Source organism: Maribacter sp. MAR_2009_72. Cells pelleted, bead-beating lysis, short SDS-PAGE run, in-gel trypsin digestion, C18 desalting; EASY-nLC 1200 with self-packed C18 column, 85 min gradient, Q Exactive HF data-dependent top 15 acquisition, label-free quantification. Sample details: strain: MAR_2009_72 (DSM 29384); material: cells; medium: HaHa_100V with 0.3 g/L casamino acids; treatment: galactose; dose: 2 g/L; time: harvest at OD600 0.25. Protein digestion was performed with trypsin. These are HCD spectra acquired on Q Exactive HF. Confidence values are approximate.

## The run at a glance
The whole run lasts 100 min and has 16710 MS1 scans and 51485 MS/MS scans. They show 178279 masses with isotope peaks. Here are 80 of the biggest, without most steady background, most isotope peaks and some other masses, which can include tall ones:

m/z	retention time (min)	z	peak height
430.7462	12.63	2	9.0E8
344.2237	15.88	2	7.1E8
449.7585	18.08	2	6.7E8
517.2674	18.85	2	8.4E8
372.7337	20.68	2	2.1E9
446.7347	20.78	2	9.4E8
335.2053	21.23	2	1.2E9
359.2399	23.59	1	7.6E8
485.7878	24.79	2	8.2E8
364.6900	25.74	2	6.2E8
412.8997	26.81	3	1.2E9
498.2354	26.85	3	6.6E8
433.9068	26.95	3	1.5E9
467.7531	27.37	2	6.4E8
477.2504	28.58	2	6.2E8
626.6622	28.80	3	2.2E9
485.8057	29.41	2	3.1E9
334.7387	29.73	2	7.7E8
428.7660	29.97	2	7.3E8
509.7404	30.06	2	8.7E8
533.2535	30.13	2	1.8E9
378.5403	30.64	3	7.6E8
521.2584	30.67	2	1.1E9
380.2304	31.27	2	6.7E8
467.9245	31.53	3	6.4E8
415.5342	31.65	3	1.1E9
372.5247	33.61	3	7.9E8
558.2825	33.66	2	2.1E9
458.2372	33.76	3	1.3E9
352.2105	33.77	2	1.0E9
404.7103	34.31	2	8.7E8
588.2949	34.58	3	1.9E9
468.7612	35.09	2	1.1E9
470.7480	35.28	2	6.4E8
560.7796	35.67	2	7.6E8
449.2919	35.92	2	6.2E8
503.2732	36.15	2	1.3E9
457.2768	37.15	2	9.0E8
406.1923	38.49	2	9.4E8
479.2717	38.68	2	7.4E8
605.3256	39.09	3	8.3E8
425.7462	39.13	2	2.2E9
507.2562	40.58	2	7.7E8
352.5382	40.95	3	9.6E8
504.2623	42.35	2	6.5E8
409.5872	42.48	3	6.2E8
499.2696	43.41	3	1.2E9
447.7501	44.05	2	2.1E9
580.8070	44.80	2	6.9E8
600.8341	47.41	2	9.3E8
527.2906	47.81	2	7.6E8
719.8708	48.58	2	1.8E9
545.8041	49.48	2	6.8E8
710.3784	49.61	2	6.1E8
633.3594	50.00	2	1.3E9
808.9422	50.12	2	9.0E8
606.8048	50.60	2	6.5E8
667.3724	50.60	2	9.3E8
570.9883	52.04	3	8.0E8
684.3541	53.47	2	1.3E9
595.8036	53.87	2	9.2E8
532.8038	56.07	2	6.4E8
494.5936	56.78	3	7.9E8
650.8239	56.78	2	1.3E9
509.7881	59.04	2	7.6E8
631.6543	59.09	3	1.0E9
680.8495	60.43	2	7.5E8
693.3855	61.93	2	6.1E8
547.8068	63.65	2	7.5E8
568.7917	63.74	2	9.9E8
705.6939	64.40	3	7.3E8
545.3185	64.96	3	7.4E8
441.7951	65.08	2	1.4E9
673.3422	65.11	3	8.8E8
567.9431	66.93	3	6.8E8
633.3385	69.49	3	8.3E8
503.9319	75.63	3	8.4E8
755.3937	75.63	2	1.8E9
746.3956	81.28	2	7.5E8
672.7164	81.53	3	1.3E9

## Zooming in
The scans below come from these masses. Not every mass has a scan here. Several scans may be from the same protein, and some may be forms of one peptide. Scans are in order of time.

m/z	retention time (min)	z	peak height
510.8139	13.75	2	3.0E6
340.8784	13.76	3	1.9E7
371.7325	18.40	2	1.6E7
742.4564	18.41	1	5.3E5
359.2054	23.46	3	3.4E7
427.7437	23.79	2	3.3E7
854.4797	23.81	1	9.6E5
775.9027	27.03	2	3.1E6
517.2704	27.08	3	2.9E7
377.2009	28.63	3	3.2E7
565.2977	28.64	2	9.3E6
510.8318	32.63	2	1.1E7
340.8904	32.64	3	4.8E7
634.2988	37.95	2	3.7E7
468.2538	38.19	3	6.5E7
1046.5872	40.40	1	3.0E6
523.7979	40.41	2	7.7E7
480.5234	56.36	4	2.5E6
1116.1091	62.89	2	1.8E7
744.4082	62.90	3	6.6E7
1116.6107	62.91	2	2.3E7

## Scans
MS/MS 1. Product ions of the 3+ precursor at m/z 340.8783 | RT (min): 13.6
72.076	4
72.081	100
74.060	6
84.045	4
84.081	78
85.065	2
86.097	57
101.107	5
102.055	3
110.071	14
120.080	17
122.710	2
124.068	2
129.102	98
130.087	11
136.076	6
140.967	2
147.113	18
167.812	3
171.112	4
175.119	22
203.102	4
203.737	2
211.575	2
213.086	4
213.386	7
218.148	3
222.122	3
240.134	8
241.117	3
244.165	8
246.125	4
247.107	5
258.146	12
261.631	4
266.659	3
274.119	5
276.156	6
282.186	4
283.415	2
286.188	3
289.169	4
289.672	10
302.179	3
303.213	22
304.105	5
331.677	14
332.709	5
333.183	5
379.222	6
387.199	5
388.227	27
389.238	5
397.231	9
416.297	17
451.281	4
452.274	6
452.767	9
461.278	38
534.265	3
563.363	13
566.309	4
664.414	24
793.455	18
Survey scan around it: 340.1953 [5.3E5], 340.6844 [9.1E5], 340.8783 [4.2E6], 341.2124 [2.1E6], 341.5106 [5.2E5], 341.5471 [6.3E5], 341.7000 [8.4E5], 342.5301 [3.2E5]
Matched peaks:
  175.119 y1 +R
  303.213 y2 +K
  416.297 y3 +I
  563.363 y4 +F
  282.186 y4++
  664.414 y5 +T
  332.709 y5++
  793.455 y6 +E
  397.231 y6++
  461.278 y7++ +K
  286.188 y2-NH3
  388.227 y6-H2O++
  452.274 y7-H2O++
  452.767 y7-NH3++
  240.134 int(KE-H2O)
  258.146 int(KE)
  72.081 imm. V
  74.060 imm. T
  84.045 imm. E-H2O
  84.081 imm. K-NH3
  86.097 imm. L/I
  101.107 imm. K
  102.055 imm. E
  120.080 imm. F
Possible peptides:
* VKETFIKR (99%)
From: Lysine--tRNA ligase (lysS, A0ABY0TZG1, Maribacter dokdonensis)

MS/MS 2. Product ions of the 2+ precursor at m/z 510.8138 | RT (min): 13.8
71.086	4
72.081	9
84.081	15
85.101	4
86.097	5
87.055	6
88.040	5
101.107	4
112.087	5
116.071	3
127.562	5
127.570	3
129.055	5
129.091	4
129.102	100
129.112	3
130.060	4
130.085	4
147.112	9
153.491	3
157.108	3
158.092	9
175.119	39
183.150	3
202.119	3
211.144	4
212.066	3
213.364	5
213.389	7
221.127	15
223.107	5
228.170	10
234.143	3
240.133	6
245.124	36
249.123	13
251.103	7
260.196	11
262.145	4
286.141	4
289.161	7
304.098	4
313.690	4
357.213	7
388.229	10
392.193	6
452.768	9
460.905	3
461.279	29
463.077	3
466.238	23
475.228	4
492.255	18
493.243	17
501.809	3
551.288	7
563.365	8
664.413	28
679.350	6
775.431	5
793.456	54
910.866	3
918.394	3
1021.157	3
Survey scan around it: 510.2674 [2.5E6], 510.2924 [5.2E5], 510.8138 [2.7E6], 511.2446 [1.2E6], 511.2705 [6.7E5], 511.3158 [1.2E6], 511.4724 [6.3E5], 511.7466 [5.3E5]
Same neutral mass as scan 1, at another charge and at about the same time. The peaks in common include scan 1's y1, y4, y5, y6 and y7++.
Matched peaks:
  175.119 y1 +R
  563.365 y4 +FIK
  664.413 y5 +T
  793.456 y6 +E
  461.279 y7++ +K
  228.170 b2 +VK
  357.213 b3 +E
  157.108 y1-H2O
  158.092 y1-NH3
  388.229 y6-H2O++
  452.768 y7-NH3++
  211.144 b2-NH3
  501.809 prec-H2O++
  72.081 imm. V
  84.081 imm. K-NH3
  86.097 imm. L/I
  101.107 imm. K
  112.087 imm. R-NH3
  129.112 imm. R
Possible peptides:
* VKETFIKR (98%)
From: Lysine--tRNA ligase (lysS, A0ABY0TZG1, Maribacter dokdonensis)

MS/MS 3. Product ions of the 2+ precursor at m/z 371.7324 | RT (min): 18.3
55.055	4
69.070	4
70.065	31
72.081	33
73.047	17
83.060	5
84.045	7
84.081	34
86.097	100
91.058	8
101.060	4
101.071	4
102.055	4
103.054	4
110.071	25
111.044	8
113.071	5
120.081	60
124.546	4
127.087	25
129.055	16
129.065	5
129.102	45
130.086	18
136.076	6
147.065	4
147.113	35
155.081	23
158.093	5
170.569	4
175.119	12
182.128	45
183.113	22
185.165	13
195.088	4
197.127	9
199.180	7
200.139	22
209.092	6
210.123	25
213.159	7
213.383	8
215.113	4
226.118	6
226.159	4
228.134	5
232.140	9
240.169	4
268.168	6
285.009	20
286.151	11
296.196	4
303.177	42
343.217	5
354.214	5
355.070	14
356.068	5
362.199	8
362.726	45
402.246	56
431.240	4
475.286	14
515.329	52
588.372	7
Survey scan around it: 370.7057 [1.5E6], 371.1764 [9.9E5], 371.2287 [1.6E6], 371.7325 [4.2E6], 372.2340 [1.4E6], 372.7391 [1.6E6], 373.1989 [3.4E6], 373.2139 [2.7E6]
Matched peaks:
  175.119 y1 +R
  232.140 y2 +G
  303.177 y3 +A
  402.246 y4 +V
  515.329 y5 +I
  228.134 b2 +QV
  158.093 y1-NH3
  215.113 y2-NH3
  286.151 y3-NH3
  210.123 b2-H2O
  101.071 a1
  200.139 a2
  362.726 prec-H2O++
  129.065 int(AG)
  185.165 int(VI-CO)
  213.159 int(VI)
  72.081 imm. V
  84.045 imm. Q-NH3
  86.097 imm. L/I
Possible peptides:
* QVIVAGR (85%)
* anything else (15%)
From: Lysine--tRNA ligase (lysS, A0ABY0TZG1, Maribacter dokdonensis)

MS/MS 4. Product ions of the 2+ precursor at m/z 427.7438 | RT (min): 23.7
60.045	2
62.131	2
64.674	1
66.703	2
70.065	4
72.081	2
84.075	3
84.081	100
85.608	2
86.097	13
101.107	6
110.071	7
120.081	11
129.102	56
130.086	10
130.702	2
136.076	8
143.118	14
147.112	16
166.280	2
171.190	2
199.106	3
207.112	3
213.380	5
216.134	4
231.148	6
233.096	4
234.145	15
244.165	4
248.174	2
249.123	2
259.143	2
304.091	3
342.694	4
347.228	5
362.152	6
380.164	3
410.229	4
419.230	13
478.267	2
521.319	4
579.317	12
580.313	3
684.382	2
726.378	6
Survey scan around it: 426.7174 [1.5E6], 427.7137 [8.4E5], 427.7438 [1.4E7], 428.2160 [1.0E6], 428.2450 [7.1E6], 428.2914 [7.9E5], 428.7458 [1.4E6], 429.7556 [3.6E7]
Matched peaks:
  147.112 y1 +K
  234.145 y2 +S
  347.228 y3 +L
  478.267 y4 +M
  579.317 y5 +T
  726.378 y6 +F
  129.102 y1-H2O
  130.086 y1-NH3
  216.134 y2-H2O
  259.143 b2-NH3
  101.107 a1
  248.174 a2
  419.230 prec-NH3++
  362.152 int(FTM-H2O)
  380.164 int(FTM)
  60.045 imm. S
  84.081 imm. K-NH3
  86.097 imm. L/I
  120.081 imm. F
Possible peptides:
* KFTMLSK (99%)
From: Lysine--tRNA ligase (lysS, A0ABY0TZG1, Maribacter dokdonensis)

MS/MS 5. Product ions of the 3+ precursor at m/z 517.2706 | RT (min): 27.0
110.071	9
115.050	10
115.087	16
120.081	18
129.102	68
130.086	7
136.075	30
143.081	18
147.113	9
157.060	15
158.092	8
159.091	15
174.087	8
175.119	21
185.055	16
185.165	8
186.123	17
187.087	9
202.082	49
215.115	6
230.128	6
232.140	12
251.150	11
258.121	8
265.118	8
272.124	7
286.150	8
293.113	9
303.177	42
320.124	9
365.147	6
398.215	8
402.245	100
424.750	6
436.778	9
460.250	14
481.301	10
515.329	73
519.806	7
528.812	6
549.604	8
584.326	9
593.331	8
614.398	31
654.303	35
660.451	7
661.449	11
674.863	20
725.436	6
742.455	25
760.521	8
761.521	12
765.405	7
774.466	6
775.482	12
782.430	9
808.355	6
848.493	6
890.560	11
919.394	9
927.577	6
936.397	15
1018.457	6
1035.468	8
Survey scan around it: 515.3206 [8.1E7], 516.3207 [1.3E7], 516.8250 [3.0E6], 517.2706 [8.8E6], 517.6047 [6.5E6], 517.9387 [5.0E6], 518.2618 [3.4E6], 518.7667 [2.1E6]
Against scan 3, the neutral mass is about 807.34 Da heavier. Recurring here: scan 3's y1, y2, y3, y4 and y5. Moved by the same mass: that scan's b2 to 1035.468 (b9 here).
Matched peaks:
  175.119 y1 +R
  232.140 y2 +G
  303.177 y3 +A
  402.245 y4 +V
  515.329 y5 +I
  614.398 y6 +V
  742.455 y7 +Q
  927.577 y9 +GK
  528.812 y10++ +E
  593.331 y11++ +E
  674.863 y12++ +Y
  202.082 b2 +SN
  365.147 b3 +Y
  936.397 b8
  1035.468 b9 +V
  158.092 y1-NH3
  215.115 y2-NH3
  286.150 y3-NH3
  725.436 y7-NH3
  519.806 y10-H2O++
  584.326 y11-H2O++
  185.055 b2-NH3
  174.087 a2
  186.123 int(GK)
  265.118 int(YE-CO)
  293.113 int(YE)
  136.075 imm. Y
Possible peptides:
* SNYEEGKQVIVAGR (99%)
From: Lysine--tRNA ligase (lysS, A0ABY0TZG1, Maribacter dokdonensis)

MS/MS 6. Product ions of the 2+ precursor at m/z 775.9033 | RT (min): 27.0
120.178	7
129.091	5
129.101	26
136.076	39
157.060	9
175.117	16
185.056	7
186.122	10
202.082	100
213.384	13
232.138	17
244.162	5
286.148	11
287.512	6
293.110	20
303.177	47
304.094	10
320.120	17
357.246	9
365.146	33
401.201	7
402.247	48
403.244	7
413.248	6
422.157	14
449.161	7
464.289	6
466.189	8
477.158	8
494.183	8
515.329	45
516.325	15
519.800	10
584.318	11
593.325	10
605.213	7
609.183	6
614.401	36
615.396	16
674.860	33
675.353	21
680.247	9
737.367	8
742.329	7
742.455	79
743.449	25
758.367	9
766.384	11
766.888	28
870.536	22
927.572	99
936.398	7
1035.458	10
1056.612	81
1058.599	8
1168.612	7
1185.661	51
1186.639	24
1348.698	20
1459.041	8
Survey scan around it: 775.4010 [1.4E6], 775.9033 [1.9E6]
Matched peaks:
  175.117 y1 +R
  232.138 y2 +G
  303.177 y3 +A
  402.247 y4 +V
  515.329 y5 +I
  614.401 y6 +V
  742.455 y7 +Q
  870.536 y8 +K
  927.572 y9 +G
  464.289 y9++
  1056.612 y10 +E
  1185.661 y11 +E
  593.325 y11++
  1348.698 y12 +Y
  674.860 y12++
  202.082 b2 +SN
  365.146 b3 +Y
  494.183 b4 +E
  680.247 b6 +EG
  936.398 b8 +KQ
  1035.458 b9 +V
  286.148 y3-NH3
  519.800 y10-H2O++
  1168.612 y11-NH3
  584.318 y11-H2O++
  185.056 b2-NH3
  477.158 b4-NH3
  605.213 b5-H2O
  466.189 a4
  766.384 prec-H2O++
  766.888 prec-NH3++
  186.122 int(GK)
  293.110 int(YE)
  413.248 int(GKQV)
  422.157 int(YEE)
  136.076 imm. Y
Possible peptides:
* SNYEEGKQVIVAGR with an M+1 precursor (99%)
From: Lysine--tRNA ligase (lysS, A0ABY0TZG1, Maribacter dokdonensis)

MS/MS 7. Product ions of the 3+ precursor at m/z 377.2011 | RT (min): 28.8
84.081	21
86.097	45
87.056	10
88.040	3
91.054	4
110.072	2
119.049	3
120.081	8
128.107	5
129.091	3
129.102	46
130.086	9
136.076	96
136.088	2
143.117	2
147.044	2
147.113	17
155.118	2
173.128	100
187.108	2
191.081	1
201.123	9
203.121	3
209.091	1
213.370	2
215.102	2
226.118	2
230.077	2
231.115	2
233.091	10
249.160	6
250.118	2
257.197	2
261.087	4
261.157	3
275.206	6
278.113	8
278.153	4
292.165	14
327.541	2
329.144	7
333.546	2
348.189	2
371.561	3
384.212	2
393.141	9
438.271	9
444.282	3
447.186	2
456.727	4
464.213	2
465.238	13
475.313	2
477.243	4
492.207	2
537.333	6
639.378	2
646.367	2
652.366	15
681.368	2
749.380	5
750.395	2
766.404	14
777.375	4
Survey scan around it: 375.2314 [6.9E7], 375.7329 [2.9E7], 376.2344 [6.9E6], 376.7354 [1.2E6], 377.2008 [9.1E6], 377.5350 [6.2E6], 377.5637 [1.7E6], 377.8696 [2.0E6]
Matched peaks:
  147.113 y1 +K
  275.206 y2 +K
  438.271 y3 +Y
  537.333 y4 +V
  652.366 y5 +D
  766.404 y6 +N
  465.238 y7++ +Y
  348.189 y8+++ +L
  201.123 b2 +SL
  129.102 y1-H2O
  130.086 y1-NH3
  257.197 y2-H2O
  749.380 y6-NH3
  456.727 y7-NH3++
  173.128 a2
  187.108 int(DV-CO)
  215.102 int(DV)
  230.077 int(ND)
  250.118 int(YN-CO)
  278.113 int(YN)
  292.165 int(YK)
  329.144 int(NDV)
  393.141 int(YND)
  492.207 int(YNDV)
  84.081 imm. K-NH3
  86.097 imm. L/I
  87.056 imm. N
  88.040 imm. D
  136.076 imm. Y
Possible peptides:
* SLYNDVYKK (99%)
From: Lysine--tRNA ligase (lysS, A0ABY0TZG1, Maribacter dokdonensis)

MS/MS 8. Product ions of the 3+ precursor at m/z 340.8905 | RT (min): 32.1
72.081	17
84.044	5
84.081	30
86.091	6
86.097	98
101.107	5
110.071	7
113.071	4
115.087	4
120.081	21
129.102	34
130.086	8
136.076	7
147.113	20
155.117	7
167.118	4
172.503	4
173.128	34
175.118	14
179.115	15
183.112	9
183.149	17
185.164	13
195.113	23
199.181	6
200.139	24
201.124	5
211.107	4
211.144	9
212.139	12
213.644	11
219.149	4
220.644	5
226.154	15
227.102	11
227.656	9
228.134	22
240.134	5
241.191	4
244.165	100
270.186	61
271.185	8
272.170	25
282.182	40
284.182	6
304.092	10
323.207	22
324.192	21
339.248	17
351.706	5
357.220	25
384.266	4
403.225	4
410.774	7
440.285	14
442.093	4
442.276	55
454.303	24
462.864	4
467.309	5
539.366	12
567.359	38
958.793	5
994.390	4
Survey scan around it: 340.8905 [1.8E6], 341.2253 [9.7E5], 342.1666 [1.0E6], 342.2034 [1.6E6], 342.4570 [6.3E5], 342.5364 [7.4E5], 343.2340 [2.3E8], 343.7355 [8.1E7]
Matched peaks:
  147.113 y1 +K
  244.165 y2 +P
  454.303 y4 +PL
  227.656 y4++
  410.774 y7++ +RPL
  467.309 y8++ +L
  201.124 b2 +SL
  357.220 b3 +R
  179.115 b3++
  567.359 b5 +PL
  284.182 b5++
  129.102 y1-H2O
  130.086 y1-NH3
  226.154 y2-H2O
  183.112 b2-H2O
  324.192 b6-NH3++
  173.128 a2
  539.366 a5
  84.081 imm. K-NH3
  86.097 imm. L/I
  101.107 imm. K
Possible peptides:
* SLRPLPLPK (99%)
From: Lysine--tRNA ligase (lysS, A0ABY0TZG1, Maribacter dokdonensis)

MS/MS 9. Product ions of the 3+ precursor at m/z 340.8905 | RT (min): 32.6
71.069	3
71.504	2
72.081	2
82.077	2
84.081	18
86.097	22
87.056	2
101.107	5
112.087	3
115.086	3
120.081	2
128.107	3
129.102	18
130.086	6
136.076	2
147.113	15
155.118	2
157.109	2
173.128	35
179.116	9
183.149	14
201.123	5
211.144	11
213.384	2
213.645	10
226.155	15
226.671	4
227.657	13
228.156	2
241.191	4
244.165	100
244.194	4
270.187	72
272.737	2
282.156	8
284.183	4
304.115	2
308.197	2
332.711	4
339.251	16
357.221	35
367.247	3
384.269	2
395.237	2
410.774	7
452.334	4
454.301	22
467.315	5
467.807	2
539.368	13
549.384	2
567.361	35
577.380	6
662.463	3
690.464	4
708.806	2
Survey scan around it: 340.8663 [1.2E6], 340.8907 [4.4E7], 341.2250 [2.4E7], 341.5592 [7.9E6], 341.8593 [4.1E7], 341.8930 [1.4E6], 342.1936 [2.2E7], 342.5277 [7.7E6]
Same precursor as scan 8. Shared peaks include that scan's b5, b5++, y1, y2, y4, y4++, y7++ and y8++.
Matched peaks:
  147.113 y1 +K
  244.165 y2 +P
  454.301 y4 +PL
  227.657 y4++
  410.774 y7++ +RPL
  467.315 y8++ +L
  201.123 b2 +SL
  357.221 b3 +R
  179.116 b3++
  567.361 b5 +PL
  284.183 b5++
  332.711 b6++ +P
  129.102 y1-H2O
  130.086 y1-NH3
  226.155 y2-H2O
  173.128 a2
  539.368 a5
  183.149 int(PL-CO)
  211.144 int(PL)
  308.197 int(PLP)
  367.247 int(LRP)
  84.081 imm. K-NH3
  86.097 imm. L/I
  101.107 imm. K
  112.087 imm. R-NH3
Possible peptides:
* SLRPLPLPK (99%)
From: Lysine--tRNA ligase (lysS, A0ABY0TZG1, Maribacter dokdonensis)

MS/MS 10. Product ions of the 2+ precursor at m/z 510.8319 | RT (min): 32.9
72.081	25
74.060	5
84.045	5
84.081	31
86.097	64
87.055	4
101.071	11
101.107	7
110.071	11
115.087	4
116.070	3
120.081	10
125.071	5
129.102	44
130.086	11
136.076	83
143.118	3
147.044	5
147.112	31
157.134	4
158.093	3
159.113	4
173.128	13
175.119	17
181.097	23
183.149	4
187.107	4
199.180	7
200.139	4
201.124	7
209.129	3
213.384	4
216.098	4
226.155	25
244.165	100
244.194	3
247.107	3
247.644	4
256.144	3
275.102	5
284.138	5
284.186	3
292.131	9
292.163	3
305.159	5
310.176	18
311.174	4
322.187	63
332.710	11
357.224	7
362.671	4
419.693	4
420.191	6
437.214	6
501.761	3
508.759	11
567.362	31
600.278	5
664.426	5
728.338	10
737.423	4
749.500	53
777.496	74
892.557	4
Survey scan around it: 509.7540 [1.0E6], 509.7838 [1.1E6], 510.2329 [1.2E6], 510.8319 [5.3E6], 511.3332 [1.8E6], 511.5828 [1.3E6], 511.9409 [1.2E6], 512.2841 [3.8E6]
Same neutral mass as scan 8, at another charge. The peaks in common include that scan's b2, b3, b5, b5++, y1 and y2.
Matched peaks:
  147.112 y1 +K
  244.165 y2 +P
  201.124 b2 +SL
  357.224 b3 +R
  567.362 b5 +PL
  284.186 b5++
  332.710 b6++ +P
  777.496 b7 +L
  129.102 y1-H2O
  130.086 y1-NH3
  226.155 y2-H2O
  173.128 a2
  749.500 a7
  84.081 imm. K-NH3
  86.097 imm. L/I
  101.107 imm. K
Possible peptides:
* SLRPLPLPK (99%)
From: Lysine--tRNA ligase (lysS, A0ABY0TZG1, Maribacter dokdonensis)

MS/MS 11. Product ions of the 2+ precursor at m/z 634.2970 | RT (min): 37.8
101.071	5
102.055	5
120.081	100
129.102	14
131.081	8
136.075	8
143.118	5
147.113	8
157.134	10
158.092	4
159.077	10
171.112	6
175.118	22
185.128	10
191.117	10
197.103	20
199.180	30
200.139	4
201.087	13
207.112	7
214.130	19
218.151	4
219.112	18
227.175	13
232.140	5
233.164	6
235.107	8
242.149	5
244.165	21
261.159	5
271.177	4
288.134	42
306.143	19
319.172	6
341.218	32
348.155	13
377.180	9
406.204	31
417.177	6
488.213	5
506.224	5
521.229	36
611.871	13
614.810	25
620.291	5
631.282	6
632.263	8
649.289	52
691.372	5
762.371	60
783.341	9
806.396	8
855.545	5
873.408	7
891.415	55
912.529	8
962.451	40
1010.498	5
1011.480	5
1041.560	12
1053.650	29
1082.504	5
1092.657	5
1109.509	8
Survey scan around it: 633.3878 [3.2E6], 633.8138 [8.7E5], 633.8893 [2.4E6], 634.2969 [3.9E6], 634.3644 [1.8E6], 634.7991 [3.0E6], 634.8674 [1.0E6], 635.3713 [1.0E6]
Matched peaks:
  175.118 y1 +R
  232.140 y2 +G
  319.172 y3 +S
  406.204 y4 +S
  521.229 y5 +D
  649.289 y6 +Q
  762.371 y7 +L
  891.415 y8 +E
  962.451 y9 +A
  1109.509 y10 +F
  159.077 b2 +AS
  306.143 b3 +F
  377.180 b4 +A
  506.224 b5 +E
  158.092 y1-NH3
  214.130 y2-H2O
  631.282 y6-H2O
  632.263 y6-NH3
  873.408 y8-H2O
  288.134 b3-H2O
  488.213 b5-H2O
  131.081 a2
  191.117 int(FA-CO)
  201.087 int(AE)
  207.112 int(SF-CO)
  219.112 int(FA)
  235.107 int(SF)
  242.149 int(LQ)
  348.155 int(FAE)
  101.071 imm. Q
  102.055 imm. E
  120.081 imm. F
Possible peptides:
* ASFAELQDSSGR (99%)
From: Lysine--tRNA ligase (lysS, A0ABY0TZG1, Maribacter dokdonensis)

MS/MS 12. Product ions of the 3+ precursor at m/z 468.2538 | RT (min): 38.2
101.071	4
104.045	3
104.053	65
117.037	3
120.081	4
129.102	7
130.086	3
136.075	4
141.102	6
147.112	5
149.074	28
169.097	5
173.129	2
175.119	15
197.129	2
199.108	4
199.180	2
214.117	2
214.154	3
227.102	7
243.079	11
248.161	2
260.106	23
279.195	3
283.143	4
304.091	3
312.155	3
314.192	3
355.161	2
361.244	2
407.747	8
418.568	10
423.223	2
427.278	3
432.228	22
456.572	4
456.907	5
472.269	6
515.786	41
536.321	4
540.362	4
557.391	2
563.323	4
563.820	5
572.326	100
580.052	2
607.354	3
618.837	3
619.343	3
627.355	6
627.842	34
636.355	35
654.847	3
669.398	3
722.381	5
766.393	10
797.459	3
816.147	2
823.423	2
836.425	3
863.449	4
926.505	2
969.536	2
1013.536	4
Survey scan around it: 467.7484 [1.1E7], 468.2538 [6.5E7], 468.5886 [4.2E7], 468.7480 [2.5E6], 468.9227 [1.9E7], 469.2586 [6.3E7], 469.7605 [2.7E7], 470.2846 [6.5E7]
Matched peaks:
  175.119 y1 +R
  557.391 y4 +LIR
  279.195 y4++
  407.747 y6++ +QE
  472.269 y7++ +E
  515.786 y8++ +S
  572.326 y9++ +L
  636.355 y10++ +Q
  260.106 b2 +MQ
  314.192 y2-NH3
  427.278 y3-NH3
  540.362 y4-NH3
  669.398 y5-NH3
  797.459 y6-NH3
  926.505 y7-NH3
  1013.536 y8-NH3
  563.323 y9-H2O++
  627.355 y10-H2O++
  627.842 y10-NH3++
  243.079 b2-NH3
  101.071 imm. Q
  104.053 imm. M
  563.820 y9-H2O++ isotope
Possible peptides:
* MQLSEQELIRR (70%)
* MQLSEQEIIRR (25%)
From: Lysine--tRNA ligase (lysS, A0ABY0TZG1, Maribacter dokdonensis)

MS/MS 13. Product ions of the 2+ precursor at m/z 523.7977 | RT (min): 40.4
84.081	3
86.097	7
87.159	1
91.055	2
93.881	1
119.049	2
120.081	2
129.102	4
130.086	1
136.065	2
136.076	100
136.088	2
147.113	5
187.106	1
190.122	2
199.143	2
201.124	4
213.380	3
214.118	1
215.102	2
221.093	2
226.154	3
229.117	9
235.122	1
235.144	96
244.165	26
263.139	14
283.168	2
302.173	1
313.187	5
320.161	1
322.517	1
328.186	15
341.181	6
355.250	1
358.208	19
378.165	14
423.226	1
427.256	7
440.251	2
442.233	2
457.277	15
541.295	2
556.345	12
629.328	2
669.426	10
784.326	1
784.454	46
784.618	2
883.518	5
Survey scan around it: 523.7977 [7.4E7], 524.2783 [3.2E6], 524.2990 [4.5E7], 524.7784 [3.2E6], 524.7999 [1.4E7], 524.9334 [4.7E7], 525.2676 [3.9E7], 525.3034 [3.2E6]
Matched peaks:
  147.113 y1 +K
  244.165 y2 +P
  358.208 y3 +N
  457.277 y4 +V
  556.345 y5 +V
  669.426 y6 +L
  784.454 y7 +D
  883.518 y8 +V
  263.139 b2 +YV
  378.165 b3 +D
  129.102 y1-H2O
  130.086 y1-NH3
  226.154 y2-H2O
  341.181 y3-NH3
  440.251 y4-NH3
  235.144 a2
  187.106 int(VD-CO)
  199.143 int(VV)
  201.124 int(DL-CO)
  214.118 int(VN)
  215.102 int(VD)
  229.117 int(DL)
  313.187 int(VVN)
  328.186 int(VDL)
  427.256 int(VDLV)
  84.081 imm. K-NH3
  86.097 imm. L/I
  136.076 imm. Y
Possible peptides:
* YVDLVVNPK (99%)
From: Lysine--tRNA ligase (lysS, A0ABY0TZG1, Maribacter dokdonensis)

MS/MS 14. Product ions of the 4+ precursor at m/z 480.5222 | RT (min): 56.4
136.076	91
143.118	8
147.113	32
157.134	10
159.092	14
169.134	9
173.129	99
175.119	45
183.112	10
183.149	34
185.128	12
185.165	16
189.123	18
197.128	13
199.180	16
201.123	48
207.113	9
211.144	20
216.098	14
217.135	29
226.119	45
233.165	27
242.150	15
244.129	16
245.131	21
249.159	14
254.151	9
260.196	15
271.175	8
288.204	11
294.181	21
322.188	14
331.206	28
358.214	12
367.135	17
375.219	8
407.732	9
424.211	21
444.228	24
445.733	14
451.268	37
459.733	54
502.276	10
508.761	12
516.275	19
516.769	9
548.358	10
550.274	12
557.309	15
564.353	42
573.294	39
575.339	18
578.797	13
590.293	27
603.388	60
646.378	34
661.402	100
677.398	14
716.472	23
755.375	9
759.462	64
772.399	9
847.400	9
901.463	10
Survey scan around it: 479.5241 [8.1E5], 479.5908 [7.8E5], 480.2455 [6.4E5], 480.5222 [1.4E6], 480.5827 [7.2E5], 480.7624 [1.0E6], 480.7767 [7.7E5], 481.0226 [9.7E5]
Matched peaks:
  175.119 y1 +R
  288.204 y2 +L
  451.268 y3 +Y
  564.353 y4 +L
  661.402 y5 +P
  331.206 y5++
  245.131 b2 +PF
  358.214 b3 +L
  424.211 b7++
  459.733 b8++ +A
  516.275 b9++ +L
  573.294 b10++ +N
  271.175 y2-NH3
  217.135 a2
  136.076 imm. Y
Possible peptides:
* PFLTHHNALNIPLYLR (99%)
From: Lysine--tRNA ligase (lysS, A0ABY0TZG1, Maribacter dokdonensis)

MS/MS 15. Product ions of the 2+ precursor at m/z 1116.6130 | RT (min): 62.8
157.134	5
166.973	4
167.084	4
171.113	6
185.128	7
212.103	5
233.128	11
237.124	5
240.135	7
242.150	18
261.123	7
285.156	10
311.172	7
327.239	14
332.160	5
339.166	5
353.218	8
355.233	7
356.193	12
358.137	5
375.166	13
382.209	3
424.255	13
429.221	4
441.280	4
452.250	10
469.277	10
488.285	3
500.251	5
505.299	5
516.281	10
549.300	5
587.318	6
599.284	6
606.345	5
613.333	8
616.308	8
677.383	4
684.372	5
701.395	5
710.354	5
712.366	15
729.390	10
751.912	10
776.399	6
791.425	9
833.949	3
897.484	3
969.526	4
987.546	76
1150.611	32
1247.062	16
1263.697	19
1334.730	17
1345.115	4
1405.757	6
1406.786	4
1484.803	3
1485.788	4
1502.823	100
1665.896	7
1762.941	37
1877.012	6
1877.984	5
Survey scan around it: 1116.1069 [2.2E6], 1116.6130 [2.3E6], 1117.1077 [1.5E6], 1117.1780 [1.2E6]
Matched peaks:
  505.299 y5
  606.345 y6 +T
  677.383 y7 +A
  791.425 y8 +N
  987.546 y10 +PV
  1150.611 y11 +Y
  1263.697 y12 +L
  1334.730 y13 +A
  1405.757 y14 +A
  1502.823 y15 +P
  751.912 y15++
  1665.896 y16 +Y
  1762.941 y17 +P
  185.128 b2 +AL
  242.150 b3 +G
  355.233 b4 +I
  469.277 b5 +N
  729.390 b7 +PY
  897.484 b9 +PA
  1484.803 y15-H2O
  1485.788 y15-NH3
  452.250 b5-NH3
  549.300 b6-NH3
  712.366 b7-NH3
  157.134 a2
  327.239 a4
  441.280 a5
  701.395 a7
  171.113 int(LG)
  212.103 int(NP)
  233.128 int(PY-CO)
  240.135 int(PAA)
  261.123 int(PY)
  285.156 int(GIN)
  311.172 int(PVN)
  332.160 int(YPA)
  353.218 int(PAAL)
  375.166 int(NPY)
  382.209 int(GINP)
  500.251 int(PYPAA)
  516.281 int(PAALY)
  613.333 int(PYPAAL)
Possible peptides:
* ALGINPYPAALYPVNATSASIK with an M+1 precursor (99%)
From: Lysine--tRNA ligase (lysS, A0ABY0TZG1, Maribacter dokdonensis)

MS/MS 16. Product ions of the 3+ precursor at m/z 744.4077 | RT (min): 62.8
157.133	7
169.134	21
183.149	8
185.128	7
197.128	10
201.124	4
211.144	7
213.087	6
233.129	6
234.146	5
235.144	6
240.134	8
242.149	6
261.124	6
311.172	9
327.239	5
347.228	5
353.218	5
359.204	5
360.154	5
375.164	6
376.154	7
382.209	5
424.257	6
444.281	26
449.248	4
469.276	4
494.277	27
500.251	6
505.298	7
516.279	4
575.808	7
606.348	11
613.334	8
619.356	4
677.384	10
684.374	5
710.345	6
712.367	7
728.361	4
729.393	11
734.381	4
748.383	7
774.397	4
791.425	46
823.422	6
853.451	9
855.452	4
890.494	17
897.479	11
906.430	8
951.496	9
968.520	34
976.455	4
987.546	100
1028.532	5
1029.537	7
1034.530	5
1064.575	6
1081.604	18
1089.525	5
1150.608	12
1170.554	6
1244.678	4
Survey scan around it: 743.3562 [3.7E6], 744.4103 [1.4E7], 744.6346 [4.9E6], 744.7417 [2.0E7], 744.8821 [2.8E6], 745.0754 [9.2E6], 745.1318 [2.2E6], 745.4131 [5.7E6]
Matched peaks:
  347.228 y3 +SIK
  505.298 y5 +SA
  606.348 y6 +T
  677.384 y7 +A
  791.425 y8 +N
  890.494 y9 +V
  987.546 y10 +P
  494.277 y10++
  1150.608 y11 +Y
  575.808 y11++
  185.128 b2 +AL
  242.149 b3 +G
  469.276 b5 +IN
  729.393 b7 +PY
  897.479 b9 +PA
  968.520 b10 +A
  1081.604 b11 +L
  1244.678 b12 +Y
  201.124 y4-NH3++
  774.397 y8-NH3
  712.367 b7-NH3
  951.496 b10-NH3
  1064.575 b11-NH3
  157.133 a2
  169.134 int(PV-CO)
  197.128 int(PV)
  233.129 int(PY-CO)
  240.134 int(PAA)
  261.124 int(PY)
  311.172 int(PVN)
  353.218 int(PAAL)
  375.164 int(NPY)
  382.209 int(GINP)
  500.251 int(PYPAA)
  516.279 int(PAALY)
  613.334 int(PYPAAL)
Possible peptides:
* ALGINPYPAALYPVNATSASIK (99%)
From: Lysine--tRNA ligase (lysS, A0ABY0TZG1, Maribacter dokdonensis)

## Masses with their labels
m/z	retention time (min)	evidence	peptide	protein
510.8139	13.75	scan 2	VKETFIKR	lysS
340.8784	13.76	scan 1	VKETFIKR	lysS
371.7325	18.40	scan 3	QVIVAGR	lysS
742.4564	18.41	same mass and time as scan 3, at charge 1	QVIVAGR	lysS
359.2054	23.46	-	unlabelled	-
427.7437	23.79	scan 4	KFTMLSK	lysS
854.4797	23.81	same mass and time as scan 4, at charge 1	KFTMLSK	lysS
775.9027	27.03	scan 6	SNYEEGKQVIVAGR with an M+1 precursor	lysS
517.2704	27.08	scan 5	SNYEEGKQVIVAGR	lysS
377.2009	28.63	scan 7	SLYNDVYKK	lysS
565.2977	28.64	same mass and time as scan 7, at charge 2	SLYNDVYKK	lysS
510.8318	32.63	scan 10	SLRPLPLPK	lysS
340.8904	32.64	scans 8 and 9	SLRPLPLPK	lysS
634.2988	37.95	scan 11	ASFAELQDSSGR	lysS
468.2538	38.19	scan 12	MQLSEQELIRR (I or L uncertain)	lysS
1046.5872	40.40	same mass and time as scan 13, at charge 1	YVDLVVNPK	lysS
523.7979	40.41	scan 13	YVDLVVNPK	lysS
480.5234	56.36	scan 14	PFLTHHNALNIPLYLR	lysS
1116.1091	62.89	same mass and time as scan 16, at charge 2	ALGINPYPAALYPVNATSASIK	lysS
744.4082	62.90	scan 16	ALGINPYPAALYPVNATSASIK	lysS
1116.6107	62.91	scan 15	ALGINPYPAALYPVNATSASIK with an M+1 precursor	lysS

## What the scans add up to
- Scans 1, 2, 3, 4, 5, 6, 7, 8, 9, 10, 11, 12, 13, 14, 15 and 16: 11 peptides of Lysine--tRNA ligase (lysS, A0ABY0TZG1, Maribacter dokdonensis). These scans cover residues 1-11, 19-54, 64-75, 92-100, 128-143, 165-181 and 216-231 of its 563 residues.